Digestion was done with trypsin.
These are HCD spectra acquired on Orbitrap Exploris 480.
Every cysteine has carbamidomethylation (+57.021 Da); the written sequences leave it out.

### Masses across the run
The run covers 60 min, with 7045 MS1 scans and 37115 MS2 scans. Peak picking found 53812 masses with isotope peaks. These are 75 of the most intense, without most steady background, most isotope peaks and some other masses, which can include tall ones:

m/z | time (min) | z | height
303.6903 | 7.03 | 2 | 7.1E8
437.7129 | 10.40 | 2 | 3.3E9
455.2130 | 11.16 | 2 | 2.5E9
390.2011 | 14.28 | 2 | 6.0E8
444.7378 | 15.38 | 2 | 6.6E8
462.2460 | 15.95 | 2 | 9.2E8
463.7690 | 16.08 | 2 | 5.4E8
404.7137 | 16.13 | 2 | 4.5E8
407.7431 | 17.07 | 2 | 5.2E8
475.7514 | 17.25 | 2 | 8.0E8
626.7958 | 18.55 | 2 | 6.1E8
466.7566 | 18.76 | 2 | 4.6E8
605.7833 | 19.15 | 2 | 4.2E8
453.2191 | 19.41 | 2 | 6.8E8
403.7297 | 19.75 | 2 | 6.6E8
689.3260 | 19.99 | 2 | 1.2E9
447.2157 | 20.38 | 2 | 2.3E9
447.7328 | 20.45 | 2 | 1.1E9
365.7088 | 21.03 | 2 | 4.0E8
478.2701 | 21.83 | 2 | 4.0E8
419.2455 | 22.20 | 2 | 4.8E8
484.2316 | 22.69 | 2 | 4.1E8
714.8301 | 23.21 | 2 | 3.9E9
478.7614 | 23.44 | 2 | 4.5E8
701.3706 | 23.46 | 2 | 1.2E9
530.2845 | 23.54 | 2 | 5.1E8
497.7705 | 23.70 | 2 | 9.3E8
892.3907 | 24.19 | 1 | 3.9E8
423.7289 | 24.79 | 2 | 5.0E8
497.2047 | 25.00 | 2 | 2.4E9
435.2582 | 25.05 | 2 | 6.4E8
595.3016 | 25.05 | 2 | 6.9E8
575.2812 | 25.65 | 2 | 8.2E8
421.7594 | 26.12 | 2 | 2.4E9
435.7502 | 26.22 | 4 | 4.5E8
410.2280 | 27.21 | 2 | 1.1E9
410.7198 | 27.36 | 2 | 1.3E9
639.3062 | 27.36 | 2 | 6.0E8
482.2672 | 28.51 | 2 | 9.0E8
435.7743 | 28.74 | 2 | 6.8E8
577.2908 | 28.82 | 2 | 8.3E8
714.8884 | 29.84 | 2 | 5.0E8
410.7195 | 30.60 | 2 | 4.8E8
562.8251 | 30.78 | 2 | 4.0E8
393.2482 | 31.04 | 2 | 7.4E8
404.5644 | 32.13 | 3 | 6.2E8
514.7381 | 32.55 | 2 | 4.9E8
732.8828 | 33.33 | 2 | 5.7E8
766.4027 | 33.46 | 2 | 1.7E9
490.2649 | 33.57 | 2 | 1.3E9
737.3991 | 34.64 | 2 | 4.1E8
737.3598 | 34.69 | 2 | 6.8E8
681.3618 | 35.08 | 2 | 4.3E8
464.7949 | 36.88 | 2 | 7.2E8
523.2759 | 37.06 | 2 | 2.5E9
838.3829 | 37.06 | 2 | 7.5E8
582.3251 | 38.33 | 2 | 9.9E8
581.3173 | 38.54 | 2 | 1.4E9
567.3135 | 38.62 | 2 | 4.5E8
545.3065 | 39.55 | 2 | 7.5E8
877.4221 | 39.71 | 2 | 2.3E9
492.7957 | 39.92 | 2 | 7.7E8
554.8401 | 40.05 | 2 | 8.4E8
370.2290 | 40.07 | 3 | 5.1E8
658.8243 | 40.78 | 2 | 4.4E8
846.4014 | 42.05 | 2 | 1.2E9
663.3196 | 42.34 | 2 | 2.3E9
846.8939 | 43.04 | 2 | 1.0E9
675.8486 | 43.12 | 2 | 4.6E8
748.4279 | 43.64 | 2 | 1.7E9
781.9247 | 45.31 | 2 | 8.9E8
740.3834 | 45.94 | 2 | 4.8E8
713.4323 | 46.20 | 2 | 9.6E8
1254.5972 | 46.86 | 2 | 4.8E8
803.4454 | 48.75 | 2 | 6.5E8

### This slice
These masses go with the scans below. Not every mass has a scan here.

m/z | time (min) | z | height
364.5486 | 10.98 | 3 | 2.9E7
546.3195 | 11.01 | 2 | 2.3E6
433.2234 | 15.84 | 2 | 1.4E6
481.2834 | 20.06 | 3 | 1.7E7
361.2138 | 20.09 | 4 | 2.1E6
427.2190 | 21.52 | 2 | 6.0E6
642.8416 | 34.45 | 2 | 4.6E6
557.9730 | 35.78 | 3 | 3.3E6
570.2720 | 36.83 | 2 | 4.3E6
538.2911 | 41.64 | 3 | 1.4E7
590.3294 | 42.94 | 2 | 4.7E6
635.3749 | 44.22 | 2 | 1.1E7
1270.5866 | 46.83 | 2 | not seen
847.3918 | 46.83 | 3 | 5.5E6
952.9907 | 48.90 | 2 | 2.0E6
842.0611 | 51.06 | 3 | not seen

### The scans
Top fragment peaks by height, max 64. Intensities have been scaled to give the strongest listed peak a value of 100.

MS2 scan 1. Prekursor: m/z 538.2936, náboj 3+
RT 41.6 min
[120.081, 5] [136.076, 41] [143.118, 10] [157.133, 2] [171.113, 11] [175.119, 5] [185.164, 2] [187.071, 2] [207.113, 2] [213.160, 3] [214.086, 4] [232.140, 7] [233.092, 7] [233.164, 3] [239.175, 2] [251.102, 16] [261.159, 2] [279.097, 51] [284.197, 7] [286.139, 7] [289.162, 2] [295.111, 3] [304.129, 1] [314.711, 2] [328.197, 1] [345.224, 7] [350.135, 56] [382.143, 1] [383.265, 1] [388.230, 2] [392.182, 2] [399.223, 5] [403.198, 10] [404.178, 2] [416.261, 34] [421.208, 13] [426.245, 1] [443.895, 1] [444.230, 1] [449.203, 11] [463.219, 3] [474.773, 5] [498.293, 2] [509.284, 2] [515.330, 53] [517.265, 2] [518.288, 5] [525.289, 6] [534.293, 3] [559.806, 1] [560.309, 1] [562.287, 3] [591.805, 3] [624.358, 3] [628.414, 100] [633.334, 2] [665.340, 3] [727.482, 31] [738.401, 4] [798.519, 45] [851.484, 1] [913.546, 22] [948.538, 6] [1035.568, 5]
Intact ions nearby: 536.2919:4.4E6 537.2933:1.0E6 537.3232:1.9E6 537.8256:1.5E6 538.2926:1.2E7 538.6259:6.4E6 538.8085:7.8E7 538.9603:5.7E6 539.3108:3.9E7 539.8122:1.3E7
Peptide candidates:
  VAIFM(+15.99)SPLNVHVNR 0.90
Peak identities: 120.081 [F immonium], 143.118 [a2], 171.113 [b2], 175.119 [y1], 284.197 [b3], 289.162 [y2], 388.230 [y3], 426.245 [y7++], 443.895 [y11+++], 444.230 [y11+++ 13C], 474.773 [y8++], 509.284 [y9-H2O++], 518.288 [y9++], 525.289 [y4], 559.806 [y10-CH4SO++], 560.309 [y10-CH4SO++ 13C], 591.805 [y10++], 624.358 [y5], 738.401 [y6], 851.484 [y7], 948.538 [y8], 1035.568 [y9]
Probable co-eluting peptide: YDAVLVAIGR (2+, m/z 538.81): 232.140 [y2], 279.097 [b2], 345.224 [y3], 350.135 [b3], 416.261 [y4], 449.203 [b4], 515.330 [y5], 562.287 [b5], 628.414 [y6], 727.482 [y7], 798.519 [y8], 913.546 [y9]

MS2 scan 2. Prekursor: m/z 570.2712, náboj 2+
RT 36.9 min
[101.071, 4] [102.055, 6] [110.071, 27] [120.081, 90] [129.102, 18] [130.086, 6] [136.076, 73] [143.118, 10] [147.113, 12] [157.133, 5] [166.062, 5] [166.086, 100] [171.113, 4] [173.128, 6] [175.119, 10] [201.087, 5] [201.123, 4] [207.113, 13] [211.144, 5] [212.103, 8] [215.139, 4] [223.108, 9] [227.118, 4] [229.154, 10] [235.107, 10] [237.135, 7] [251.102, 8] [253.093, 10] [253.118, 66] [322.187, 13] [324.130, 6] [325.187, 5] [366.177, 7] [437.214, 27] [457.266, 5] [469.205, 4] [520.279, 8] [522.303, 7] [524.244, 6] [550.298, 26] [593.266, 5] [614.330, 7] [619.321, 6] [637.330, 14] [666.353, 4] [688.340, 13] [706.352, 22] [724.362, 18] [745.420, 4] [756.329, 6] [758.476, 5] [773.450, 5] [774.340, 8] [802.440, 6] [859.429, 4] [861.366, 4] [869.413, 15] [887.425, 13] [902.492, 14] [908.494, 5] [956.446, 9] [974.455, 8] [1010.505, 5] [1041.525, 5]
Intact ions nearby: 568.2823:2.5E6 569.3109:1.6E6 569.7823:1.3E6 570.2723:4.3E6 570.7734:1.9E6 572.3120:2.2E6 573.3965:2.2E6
Peptide candidates: not identified

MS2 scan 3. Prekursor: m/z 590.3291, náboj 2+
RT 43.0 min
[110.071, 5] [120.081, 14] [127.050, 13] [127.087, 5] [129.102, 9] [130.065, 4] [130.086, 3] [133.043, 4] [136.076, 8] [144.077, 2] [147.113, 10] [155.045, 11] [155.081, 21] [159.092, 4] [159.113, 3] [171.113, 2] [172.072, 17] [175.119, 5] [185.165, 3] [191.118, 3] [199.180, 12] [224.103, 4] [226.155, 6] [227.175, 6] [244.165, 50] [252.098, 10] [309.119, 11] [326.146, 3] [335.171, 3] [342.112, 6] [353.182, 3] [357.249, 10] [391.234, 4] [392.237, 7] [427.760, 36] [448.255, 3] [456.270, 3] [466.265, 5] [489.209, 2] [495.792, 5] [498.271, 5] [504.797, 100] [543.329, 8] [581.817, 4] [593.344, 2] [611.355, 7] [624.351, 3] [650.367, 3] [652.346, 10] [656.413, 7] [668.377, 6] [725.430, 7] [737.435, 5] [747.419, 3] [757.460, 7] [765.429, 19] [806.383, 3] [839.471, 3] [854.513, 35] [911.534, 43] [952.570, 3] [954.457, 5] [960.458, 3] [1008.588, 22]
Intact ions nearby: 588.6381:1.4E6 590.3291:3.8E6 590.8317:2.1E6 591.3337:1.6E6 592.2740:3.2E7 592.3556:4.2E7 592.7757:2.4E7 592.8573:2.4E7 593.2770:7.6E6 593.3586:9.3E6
Peptide candidates:
  GNPGPTLWLPK 0.99
Peak identities: 127.087 [internal PG-CO], 129.102 [y1-H2O], 130.086 [y1-NH3], 144.077 [a2], 147.113 [y1], 155.045 [b2-NH3], 155.081 [internal PG], 159.092 [W immonium], 172.072 [b2], 226.155 [y2-H2O], 244.165 [y2], 252.098 [b3-NH3], 309.119 [b4-NH3], 326.146 [b4], 353.182 [internal PGPT], 357.249 [y3], 427.760 [y7++], 456.270 [y8++], 466.265 [internal PGPTL], 495.792 [y9-H2O++], 498.271 [internal PTLW], 504.797 [y9++], 543.329 [y4], 581.817 [p-NH3++], 611.355 [internal PTLWL], 652.346 [internal PGPTLW], 656.413 [y5], 757.460 [y6], 806.383 [b8-NH3], 854.513 [y7], 911.534 [y8], 1008.588 [y9]

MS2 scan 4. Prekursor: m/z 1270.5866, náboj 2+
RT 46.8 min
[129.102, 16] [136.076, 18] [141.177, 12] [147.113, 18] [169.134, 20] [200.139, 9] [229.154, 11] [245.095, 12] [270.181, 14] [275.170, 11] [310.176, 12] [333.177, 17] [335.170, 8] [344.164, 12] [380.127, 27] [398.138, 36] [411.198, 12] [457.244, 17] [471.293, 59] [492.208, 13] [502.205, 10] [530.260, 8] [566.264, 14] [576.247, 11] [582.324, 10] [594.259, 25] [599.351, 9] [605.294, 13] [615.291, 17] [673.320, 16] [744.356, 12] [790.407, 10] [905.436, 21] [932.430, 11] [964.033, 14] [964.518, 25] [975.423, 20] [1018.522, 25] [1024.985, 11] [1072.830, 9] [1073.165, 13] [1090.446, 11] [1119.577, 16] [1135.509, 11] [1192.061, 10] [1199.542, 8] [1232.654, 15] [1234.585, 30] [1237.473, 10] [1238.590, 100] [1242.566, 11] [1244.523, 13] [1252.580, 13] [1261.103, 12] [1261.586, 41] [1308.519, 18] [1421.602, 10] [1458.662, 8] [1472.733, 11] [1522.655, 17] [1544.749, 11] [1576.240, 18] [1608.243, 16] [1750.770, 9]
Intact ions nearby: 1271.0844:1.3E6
Peptide candidates:
  AAGYELGKDITLAM(+15.99)DCAASEFYK 0.99
Peak identities: 129.102 [y1-H2O], 136.076 [Y immonium], 147.113 [y1], 310.176 [y2], 457.244 [y3], 492.208 [b5], 605.294 [b6], 673.320 [y5], 744.356 [y6], 790.407 [b8], 905.436 [b9], 975.423 [y8], 1018.522 [b10], 1024.985 [y18++], 1090.446 [y9], 1119.577 [b11], 1199.542 [y21++], 1232.654 [b12], 1237.473 [y10], 1238.590 [p-CH4SO++], 1244.523 [y11-CH4SO], 1261.586 [p-H2O++], 1308.519 [y11], 1421.602 [y12], 1458.662 [y13-CH4SO], 1522.655 [y13], 1750.770 [y15]

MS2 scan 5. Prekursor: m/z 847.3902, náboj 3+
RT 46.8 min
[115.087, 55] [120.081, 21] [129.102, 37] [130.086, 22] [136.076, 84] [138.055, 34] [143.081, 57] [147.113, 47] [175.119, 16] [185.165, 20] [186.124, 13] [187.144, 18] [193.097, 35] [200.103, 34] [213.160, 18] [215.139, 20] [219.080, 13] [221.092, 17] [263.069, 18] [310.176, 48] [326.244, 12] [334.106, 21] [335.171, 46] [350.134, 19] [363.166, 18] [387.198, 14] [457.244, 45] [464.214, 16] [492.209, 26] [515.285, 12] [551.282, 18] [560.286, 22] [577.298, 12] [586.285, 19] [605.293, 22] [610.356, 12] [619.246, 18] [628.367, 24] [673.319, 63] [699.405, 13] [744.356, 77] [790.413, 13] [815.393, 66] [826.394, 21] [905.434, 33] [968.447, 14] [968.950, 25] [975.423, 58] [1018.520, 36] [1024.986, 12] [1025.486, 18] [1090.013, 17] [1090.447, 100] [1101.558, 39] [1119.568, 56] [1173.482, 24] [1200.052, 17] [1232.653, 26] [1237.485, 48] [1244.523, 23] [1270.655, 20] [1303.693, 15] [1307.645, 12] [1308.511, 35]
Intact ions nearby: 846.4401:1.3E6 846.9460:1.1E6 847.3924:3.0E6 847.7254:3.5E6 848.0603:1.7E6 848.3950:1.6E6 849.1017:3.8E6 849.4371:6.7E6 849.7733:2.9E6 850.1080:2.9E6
Same neutral mass as scan 4, in a different charge state and at about the same time. Recurring here: scan 4's y3, y5, y6, y8, y9, y10, y11 and y18++.
Peptide candidates:
  AAGYELGKDITLAM(+15.99)DCAASEFYK 0.99
Peak identities: 115.087 [a2], 120.081 [F immonium], 129.102 [y1-H2O], 130.086 [y1-NH3], 136.076 [Y immonium], 143.081 [b2], 147.113 [y1], 186.124 [internal GK], 187.144 [internal IT-CO], 193.097 [internal GY-CO], 200.103 [b3], 215.139 [internal IT], 219.080 [internal AM(+15.99)], 221.092 [internal GY], 263.069 [internal M(+15.99)D], 310.176 [y2], 334.106 [internal AM(+15.99)D], 335.171 [a4], 350.134 [internal GYE], 363.166 [b4], 387.198 [b8-NH3++], 457.244 [y3], 464.214 [a5], 492.209 [b5], 551.282 [b11-H2O++], 560.286 [b11++], 577.298 [a6], 586.285 [y4], 605.293 [b6], 619.246 [y10++], 673.319 [y5], 744.356 [y6], 790.413 [b8], 815.393 [y7], 905.434 [b9], 968.447 [y17++], 968.950 [b19-H2O++], 975.423 [y8], 1018.520 [b10], 1024.986 [y18++], 1025.486 [y18++ 13C], 1090.447 [y9], 1101.558 [b11-H2O], 1119.568 [b11], 1173.482 [y10-CH4SO], 1232.653 [b12], 1237.485 [y10], 1244.523 [y11-CH4SO], 1303.693 [b13], 1308.511 [y11]

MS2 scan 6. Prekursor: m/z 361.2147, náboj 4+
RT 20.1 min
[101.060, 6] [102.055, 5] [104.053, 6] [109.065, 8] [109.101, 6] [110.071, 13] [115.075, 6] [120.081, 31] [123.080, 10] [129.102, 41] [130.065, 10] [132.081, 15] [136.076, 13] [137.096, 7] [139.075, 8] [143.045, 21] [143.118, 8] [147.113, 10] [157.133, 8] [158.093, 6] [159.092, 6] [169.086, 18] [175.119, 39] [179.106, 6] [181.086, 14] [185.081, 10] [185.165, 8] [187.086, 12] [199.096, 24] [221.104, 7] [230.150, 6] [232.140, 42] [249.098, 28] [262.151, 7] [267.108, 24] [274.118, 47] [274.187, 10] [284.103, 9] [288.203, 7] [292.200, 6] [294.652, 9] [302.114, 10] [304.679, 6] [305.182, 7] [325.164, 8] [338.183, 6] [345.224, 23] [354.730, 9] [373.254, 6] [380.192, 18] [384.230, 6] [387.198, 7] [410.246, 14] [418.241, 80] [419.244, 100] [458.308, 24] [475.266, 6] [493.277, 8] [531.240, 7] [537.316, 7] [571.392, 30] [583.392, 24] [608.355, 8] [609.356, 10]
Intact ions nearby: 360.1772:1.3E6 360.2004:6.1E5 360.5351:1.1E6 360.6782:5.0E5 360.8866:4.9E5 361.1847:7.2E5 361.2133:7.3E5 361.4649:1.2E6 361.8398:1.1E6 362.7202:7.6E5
Peptide candidates:
  TKGEDVTKPLVVR 0.90
Peak identities: 102.055 [E immonium], 158.093 [y1-NH3], 175.119 [y1], 230.150 [b2], 274.187 [y2], 292.200 [y5++], 373.254 [y3], 531.240 [b5], 583.392 [y5]

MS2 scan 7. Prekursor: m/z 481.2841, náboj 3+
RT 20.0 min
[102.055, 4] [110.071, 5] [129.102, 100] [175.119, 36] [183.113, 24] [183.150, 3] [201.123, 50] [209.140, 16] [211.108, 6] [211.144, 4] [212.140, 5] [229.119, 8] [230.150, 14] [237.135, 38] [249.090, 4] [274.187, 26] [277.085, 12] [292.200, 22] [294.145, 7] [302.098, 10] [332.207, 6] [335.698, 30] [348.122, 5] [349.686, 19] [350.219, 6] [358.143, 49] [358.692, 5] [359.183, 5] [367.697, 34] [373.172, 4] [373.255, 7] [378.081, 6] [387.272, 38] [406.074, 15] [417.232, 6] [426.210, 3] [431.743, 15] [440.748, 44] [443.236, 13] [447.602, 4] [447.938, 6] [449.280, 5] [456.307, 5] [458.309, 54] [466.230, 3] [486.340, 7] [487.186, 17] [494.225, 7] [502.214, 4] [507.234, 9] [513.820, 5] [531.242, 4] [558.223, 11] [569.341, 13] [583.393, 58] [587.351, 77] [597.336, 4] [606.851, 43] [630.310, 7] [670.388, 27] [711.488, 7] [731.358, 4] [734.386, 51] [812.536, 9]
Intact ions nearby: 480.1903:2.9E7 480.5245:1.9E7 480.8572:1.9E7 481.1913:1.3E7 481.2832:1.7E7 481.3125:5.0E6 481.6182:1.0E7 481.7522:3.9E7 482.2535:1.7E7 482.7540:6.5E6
Same neutral mass as scan 6, in a different charge state and at about the same time. Shared peaks include that scan's b2, b5, y1, y2, y3, y5 and y5++.
Peptide candidates:
  TKGEDVTKPLVVR 0.99
Peak identities: 102.055 [E immonium], 175.119 [y1], 212.140 [b2-H2O], 230.150 [b2], 274.187 [y2], 292.200 [y5++], 302.098 [internal GED], 373.255 [y3], 447.602 [y12+++], 447.938 [y12+++ 13C], 456.307 [y8++], 486.340 [y4], 513.820 [y9++], 531.242 [b5], 569.341 [y10-H2O++], 583.393 [y5], 606.851 [y11++], 630.310 [b6], 711.488 [y6], 731.358 [b7], 812.536 [y7]
Probable co-eluting peptide: EVM(+15.99)EALVR (2+, m/z 481.75): 229.119 [b2], 387.272 [y3], 458.309 [y4], 587.351 [y5], 734.386 [y6]

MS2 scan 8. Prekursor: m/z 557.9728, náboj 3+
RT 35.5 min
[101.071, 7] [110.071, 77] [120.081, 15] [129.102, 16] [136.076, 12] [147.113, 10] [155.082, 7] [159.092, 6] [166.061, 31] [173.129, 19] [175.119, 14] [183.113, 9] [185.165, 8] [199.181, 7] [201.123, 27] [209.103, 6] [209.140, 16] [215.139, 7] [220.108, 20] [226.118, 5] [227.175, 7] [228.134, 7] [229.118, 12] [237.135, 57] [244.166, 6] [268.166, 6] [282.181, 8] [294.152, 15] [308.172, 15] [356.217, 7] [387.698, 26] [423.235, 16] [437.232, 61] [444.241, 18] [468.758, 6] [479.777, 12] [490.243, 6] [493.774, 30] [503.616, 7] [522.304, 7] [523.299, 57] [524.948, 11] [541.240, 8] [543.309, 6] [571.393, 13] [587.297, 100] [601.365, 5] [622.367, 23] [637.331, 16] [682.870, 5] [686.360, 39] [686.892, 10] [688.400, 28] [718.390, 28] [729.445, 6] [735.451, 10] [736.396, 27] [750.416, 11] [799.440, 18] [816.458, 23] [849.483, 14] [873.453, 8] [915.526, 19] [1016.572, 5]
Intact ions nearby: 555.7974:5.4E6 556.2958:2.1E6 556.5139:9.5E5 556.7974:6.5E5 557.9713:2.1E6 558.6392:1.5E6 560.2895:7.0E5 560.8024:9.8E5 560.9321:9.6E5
Peptide candidates:
  VHATLVDHLVPPM(+15.99)AR 0.98
Peak identities: 110.071 [H immonium], 175.119 [y1], 209.103 [internal HA], 209.140 [a2], 215.139 [internal TL], 237.135 [b2], 294.152 [y5++], 308.172 [b3], 423.235 [internal HATL], 437.232 [b8++], 468.758 [y8++], 490.243 [y4], 493.774 [b9++], 522.304 [b5], 523.299 [y5-CH4SO], 524.948 [y14+++], 543.309 [b10++], 587.297 [y5], 622.367 [y6-CH4SO], 682.870 [y12++], 686.360 [y6], 718.390 [y13++], 735.451 [y7-CH4SO], 736.396 [b7], 873.453 [b8]
Probable co-eluting peptide: VTVQSLDVVR (2+, m/z 558.33): 201.123 [b2], 601.365 [y5], 688.400 [y6], 816.458 [y7], 915.526 [y8], 1016.572 [y9]

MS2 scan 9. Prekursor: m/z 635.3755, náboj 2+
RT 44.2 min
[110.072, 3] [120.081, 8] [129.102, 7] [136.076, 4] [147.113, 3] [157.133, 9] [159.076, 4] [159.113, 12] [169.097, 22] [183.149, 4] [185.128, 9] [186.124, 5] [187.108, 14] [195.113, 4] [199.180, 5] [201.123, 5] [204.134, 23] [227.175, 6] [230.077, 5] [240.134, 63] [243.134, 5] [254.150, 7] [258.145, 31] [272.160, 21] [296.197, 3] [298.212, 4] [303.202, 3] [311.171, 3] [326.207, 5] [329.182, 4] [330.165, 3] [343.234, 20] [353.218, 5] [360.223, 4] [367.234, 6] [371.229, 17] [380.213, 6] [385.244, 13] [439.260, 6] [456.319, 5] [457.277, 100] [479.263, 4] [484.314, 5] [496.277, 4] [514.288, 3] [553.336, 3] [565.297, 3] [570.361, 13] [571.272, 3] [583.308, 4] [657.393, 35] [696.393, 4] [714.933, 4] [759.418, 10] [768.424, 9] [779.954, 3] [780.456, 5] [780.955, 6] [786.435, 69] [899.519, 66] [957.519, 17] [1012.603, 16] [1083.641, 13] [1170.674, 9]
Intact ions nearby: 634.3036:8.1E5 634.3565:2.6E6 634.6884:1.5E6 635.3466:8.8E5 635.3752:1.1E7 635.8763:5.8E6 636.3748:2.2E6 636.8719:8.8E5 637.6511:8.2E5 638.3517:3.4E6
Peptide candidates:
  VSALLESLPGVGK 0.99
Peak identities: 129.102 [y1-H2O], 147.113 [y1], 157.133 [internal AL-CO], 159.076 [internal SA], 159.113 [a2], 169.097 [b2-H2O], 185.128 [internal AL], 186.124 [y2-H2O], 187.108 [b2], 199.180 [internal LL-CO], 201.123 [internal SL], 204.134 [y2], 227.175 [internal LL], 240.134 [b3-H2O], 243.134 [internal LE], 254.150 [internal PGV], 258.145 [b3], 272.160 [internal SAL], 298.212 [internal ALL], 303.202 [y3], 311.171 [internal PGVG], 330.165 [internal LES], 343.234 [a4], 353.218 [b4-H2O], 360.223 [y4], 367.234 [internal LPGV], 371.229 [b4], 385.244 [internal SALL], 456.319 [a5], 457.277 [y5], 484.314 [b5], 553.336 [y6-NH3], 570.361 [y6], 657.393 [y7], 768.424 [y8-H2O], 786.435 [y8], 899.519 [y9], 1012.603 [y10], 1083.641 [y11], 1170.674 [y12]

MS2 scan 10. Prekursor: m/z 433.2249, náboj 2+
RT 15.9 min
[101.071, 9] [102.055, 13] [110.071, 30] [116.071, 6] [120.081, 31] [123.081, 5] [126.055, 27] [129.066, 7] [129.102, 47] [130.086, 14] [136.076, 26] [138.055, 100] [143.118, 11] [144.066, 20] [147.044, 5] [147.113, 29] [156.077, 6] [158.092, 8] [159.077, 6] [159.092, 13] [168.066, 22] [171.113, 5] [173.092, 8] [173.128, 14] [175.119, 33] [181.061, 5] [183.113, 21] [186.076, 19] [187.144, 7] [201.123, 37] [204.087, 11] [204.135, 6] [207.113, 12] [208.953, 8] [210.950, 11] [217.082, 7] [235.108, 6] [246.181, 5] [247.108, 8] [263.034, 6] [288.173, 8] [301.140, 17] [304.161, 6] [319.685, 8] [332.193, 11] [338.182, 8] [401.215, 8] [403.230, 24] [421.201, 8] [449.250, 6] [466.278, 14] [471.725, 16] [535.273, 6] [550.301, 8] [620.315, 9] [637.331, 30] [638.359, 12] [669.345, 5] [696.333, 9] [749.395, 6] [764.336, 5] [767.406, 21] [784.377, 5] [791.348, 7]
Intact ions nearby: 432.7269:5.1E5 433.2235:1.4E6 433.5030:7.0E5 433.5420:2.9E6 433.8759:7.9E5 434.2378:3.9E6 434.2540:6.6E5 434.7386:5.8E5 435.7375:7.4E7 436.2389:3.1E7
Peptide candidates:
  EVSFAGQK 0.99
Peak identities: 101.071 [Q immonium], 102.055 [a1], 120.081 [F immonium], 129.102 [y1-H2O], 130.086 [y1-NH3], 147.113 [y1], 201.123 [a2], 332.193 [y3], 403.230 [y4], 550.301 [y5], 637.331 [y6]

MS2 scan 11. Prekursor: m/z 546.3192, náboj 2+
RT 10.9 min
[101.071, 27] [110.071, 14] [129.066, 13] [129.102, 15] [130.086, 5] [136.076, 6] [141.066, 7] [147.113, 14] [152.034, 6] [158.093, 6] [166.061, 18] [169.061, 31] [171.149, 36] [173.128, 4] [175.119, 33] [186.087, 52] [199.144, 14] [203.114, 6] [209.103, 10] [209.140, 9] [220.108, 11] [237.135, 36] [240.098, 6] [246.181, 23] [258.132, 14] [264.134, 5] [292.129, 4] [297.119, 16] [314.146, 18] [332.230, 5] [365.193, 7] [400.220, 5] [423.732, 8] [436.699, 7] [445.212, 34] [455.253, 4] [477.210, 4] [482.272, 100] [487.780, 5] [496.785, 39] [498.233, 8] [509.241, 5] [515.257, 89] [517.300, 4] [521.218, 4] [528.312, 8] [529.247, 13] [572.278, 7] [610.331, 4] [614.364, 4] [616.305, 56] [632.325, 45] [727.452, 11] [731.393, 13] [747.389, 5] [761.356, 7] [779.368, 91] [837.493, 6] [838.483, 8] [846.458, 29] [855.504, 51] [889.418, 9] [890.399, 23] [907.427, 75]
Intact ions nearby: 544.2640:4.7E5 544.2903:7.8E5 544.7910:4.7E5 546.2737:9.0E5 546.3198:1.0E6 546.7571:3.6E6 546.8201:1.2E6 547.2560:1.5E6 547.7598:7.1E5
Peptide candidates:
  VHQLRPDVK 0.99
Peak identities: 101.071 [Q immonium], 110.071 [H immonium], 129.102 [y1-H2O], 130.086 [y1-NH3], 147.113 [y1], 209.140 [a2], 237.135 [b2], 246.181 [y2], 365.193 [b3], 423.732 [b7++], 482.272 [internal LRPD], 487.780 [y8-H2O++], 496.785 [y8++], 614.364 [y5], 727.452 [y6], 837.493 [y7-H2O], 838.483 [y7-NH3], 846.458 [b7], 855.504 [y7]

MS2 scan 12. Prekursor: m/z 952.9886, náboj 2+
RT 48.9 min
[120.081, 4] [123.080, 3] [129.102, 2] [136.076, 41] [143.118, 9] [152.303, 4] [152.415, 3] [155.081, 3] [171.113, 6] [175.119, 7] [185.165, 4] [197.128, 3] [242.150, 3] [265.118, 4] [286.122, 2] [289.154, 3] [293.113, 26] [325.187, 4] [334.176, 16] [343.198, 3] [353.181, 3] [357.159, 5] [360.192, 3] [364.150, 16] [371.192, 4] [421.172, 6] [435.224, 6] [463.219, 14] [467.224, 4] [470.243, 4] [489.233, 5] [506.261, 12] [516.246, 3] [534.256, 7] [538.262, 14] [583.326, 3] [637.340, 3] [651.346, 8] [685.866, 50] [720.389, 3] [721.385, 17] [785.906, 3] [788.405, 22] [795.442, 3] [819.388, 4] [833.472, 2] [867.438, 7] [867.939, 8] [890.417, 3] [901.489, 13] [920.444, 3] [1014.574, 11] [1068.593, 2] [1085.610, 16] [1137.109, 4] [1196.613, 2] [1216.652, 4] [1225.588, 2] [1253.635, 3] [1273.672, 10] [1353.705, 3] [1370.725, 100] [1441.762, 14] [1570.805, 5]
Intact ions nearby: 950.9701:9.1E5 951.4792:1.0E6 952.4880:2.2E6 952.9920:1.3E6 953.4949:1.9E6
Peptide candidates:
  GIYEAPGMALLHIAYER isolated at M+1 0.99
Peak identities: 136.076 [Y immonium], 143.118 [a2], 155.081 [internal PG], 171.113 [b2], 175.119 [y1], 265.118 [internal YE-CO], 286.122 [internal PGM], 293.113 [internal YE], 334.176 [b3], 357.159 [internal APGM], 364.150 [internal YEA], 435.224 [a4], 463.219 [b4], 467.224 [y3], 470.243 [internal PGMAL], 506.261 [a5], 516.246 [b5-H2O], 534.256 [b5], 538.262 [y4], 583.326 [internal PGMALL], 637.340 [y11++], 651.346 [y5], 685.866 [y12++], 721.385 [y13++], 785.906 [y14++], 788.405 [y6], 867.438 [y15++], 867.939 [y15++ 13C], 901.489 [y7], 1014.574 [y8], 1068.593 [y9-NH3], 1085.610 [y9], 1216.652 [y10], 1253.635 [b12], 1273.672 [y11], 1353.705 [y12-NH3], 1370.725 [y12], 1441.762 [y13], 1570.805 [y14]

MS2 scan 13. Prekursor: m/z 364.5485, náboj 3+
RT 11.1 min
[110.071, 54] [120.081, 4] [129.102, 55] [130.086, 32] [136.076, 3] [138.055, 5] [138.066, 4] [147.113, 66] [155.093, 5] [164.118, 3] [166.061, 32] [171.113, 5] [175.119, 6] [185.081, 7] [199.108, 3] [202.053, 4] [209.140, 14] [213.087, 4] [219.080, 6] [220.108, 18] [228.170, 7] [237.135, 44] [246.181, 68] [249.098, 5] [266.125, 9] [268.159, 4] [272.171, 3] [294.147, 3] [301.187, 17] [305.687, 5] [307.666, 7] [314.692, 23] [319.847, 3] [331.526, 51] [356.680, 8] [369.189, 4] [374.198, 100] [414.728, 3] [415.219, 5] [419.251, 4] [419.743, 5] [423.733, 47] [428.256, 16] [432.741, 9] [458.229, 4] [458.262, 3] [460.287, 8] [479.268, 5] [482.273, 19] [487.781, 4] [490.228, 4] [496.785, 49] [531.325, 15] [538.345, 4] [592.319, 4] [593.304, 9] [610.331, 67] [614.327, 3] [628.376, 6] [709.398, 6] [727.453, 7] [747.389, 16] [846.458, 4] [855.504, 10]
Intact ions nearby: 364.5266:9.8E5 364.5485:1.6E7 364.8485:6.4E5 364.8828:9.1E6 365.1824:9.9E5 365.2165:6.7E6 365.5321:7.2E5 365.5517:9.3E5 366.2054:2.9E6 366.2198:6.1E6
The same neutral mass as scan 11, at another charge and at about the same time. Recurring here: scan 11's b2, b7, b7++, y1, y2, y7 and y8++.
Peptide candidates:
  VHQLRPDVK 0.99
Peak identities: 110.071 [H immonium], 129.102 [y1-H2O], 130.086 [y1-NH3], 147.113 [y1], 209.140 [a2], 213.087 [internal PD], 228.170 [y2-H2O], 237.135 [b2], 246.181 [y2], 266.125 [internal HQ], 331.526 [y8+++], 369.189 [internal RPD], 414.728 [b7-H2O++], 415.219 [b7-NH3++], 419.251 [y7-H2O++], 419.743 [y7-NH3++], 423.733 [b7++], 428.256 [y7++], 458.262 [y4], 482.273 [internal LRPD], 487.781 [y8-H2O++], 496.785 [y8++], 846.458 [b7], 855.504 [y7]

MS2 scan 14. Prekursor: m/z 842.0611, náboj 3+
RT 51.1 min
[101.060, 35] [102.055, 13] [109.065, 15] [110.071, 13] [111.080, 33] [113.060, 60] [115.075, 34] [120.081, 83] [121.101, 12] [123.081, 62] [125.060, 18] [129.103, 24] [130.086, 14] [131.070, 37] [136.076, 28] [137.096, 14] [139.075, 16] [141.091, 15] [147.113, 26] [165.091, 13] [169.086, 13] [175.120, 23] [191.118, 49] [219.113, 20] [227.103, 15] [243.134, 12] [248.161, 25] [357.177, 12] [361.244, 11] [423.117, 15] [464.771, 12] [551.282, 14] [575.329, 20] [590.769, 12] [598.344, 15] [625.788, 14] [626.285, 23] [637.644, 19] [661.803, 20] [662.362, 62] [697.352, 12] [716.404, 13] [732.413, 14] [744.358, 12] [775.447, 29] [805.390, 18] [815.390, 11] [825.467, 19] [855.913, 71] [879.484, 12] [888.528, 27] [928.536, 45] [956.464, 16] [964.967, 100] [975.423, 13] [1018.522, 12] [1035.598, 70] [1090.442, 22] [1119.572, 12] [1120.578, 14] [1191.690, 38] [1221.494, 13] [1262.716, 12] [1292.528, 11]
Relative to scan 5, this peptide measures about 15.99 Da lighter. The peaks in common include that scan's b10, b11, y1, y6, y7, y8 and y9. Moved by the same mass: scan 5's y10 to 1221.494, y11 to 1292.528.
Peptide candidates:
  AAGYELGKDITLAMDCAASEFYK 0.90
Peak identities: 102.055 [E immonium], 120.081 [F immonium], 129.103 [y1-H2O], 130.086 [y1-NH3], 136.076 [Y immonium], 147.113 [y1], 551.282 [b11-H2O++], 744.358 [y6], 815.390 [y7], 975.423 [y8], 1018.522 [b10], 1090.442 [y9], 1119.572 [b11], 1120.578 [b11 13C], 1221.494 [y10], 1292.528 [y11]

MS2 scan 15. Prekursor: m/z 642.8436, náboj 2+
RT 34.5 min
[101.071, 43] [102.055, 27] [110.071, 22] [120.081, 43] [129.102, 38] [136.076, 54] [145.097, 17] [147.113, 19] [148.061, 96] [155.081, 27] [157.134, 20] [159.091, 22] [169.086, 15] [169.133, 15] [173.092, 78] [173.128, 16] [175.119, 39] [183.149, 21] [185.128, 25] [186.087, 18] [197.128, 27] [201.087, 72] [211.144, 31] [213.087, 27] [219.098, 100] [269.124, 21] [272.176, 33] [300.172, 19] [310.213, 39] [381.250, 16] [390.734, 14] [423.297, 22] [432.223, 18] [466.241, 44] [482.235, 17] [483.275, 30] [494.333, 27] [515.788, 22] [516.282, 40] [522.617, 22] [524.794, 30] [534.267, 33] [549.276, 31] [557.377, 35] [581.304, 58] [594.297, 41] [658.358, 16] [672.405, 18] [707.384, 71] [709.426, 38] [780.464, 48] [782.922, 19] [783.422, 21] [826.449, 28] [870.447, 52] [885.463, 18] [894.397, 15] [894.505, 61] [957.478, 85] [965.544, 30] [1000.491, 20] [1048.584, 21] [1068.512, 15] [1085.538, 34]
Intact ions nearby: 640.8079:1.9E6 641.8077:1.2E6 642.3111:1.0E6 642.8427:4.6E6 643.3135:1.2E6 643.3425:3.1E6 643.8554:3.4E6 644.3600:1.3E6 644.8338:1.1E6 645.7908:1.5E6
Peptide candidates:
  IPVIAGTGANATAE 0.99
Peak identities: 102.055 [E immonium], 148.061 [y1], 183.149 [a2], 201.087 [y2-H2O], 211.144 [b2], 219.098 [y2], 310.213 [b3], 381.250 [internal PVIA], 423.297 [b4], 494.333 [b5], 709.426 [b8], 780.464 [b9], 894.505 [b10], 965.544 [b11], 1048.584 [b12-H2O]

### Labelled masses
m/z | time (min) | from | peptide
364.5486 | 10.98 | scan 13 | VHQLRPDVK
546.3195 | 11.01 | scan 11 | VHQLRPDVK
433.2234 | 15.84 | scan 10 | EVSFAGQK
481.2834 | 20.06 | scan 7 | TKGEDVTKPLVVR
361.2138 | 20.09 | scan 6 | TKGEDVTKPLVVR
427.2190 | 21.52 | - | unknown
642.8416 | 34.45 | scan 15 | IPVIAGTGANATAE
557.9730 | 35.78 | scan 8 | VHATLVDHLVPPM(+15.99)AR
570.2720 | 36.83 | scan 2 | unknown
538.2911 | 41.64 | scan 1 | VAIFM(+15.99)SPLNVHVNR
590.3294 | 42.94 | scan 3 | GNPGPTLWLPK
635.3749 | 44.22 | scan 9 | VSALLESLPGVGK
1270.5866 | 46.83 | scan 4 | AAGYELGKDITLAM(+15.99)DCAASEFYK
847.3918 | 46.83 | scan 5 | AAGYELGKDITLAM(+15.99)DCAASEFYK
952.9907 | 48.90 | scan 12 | GIYEAPGMALLHIAYER isolated at M+1
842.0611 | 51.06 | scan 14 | AAGYELGKDITLAMDCAASEFYK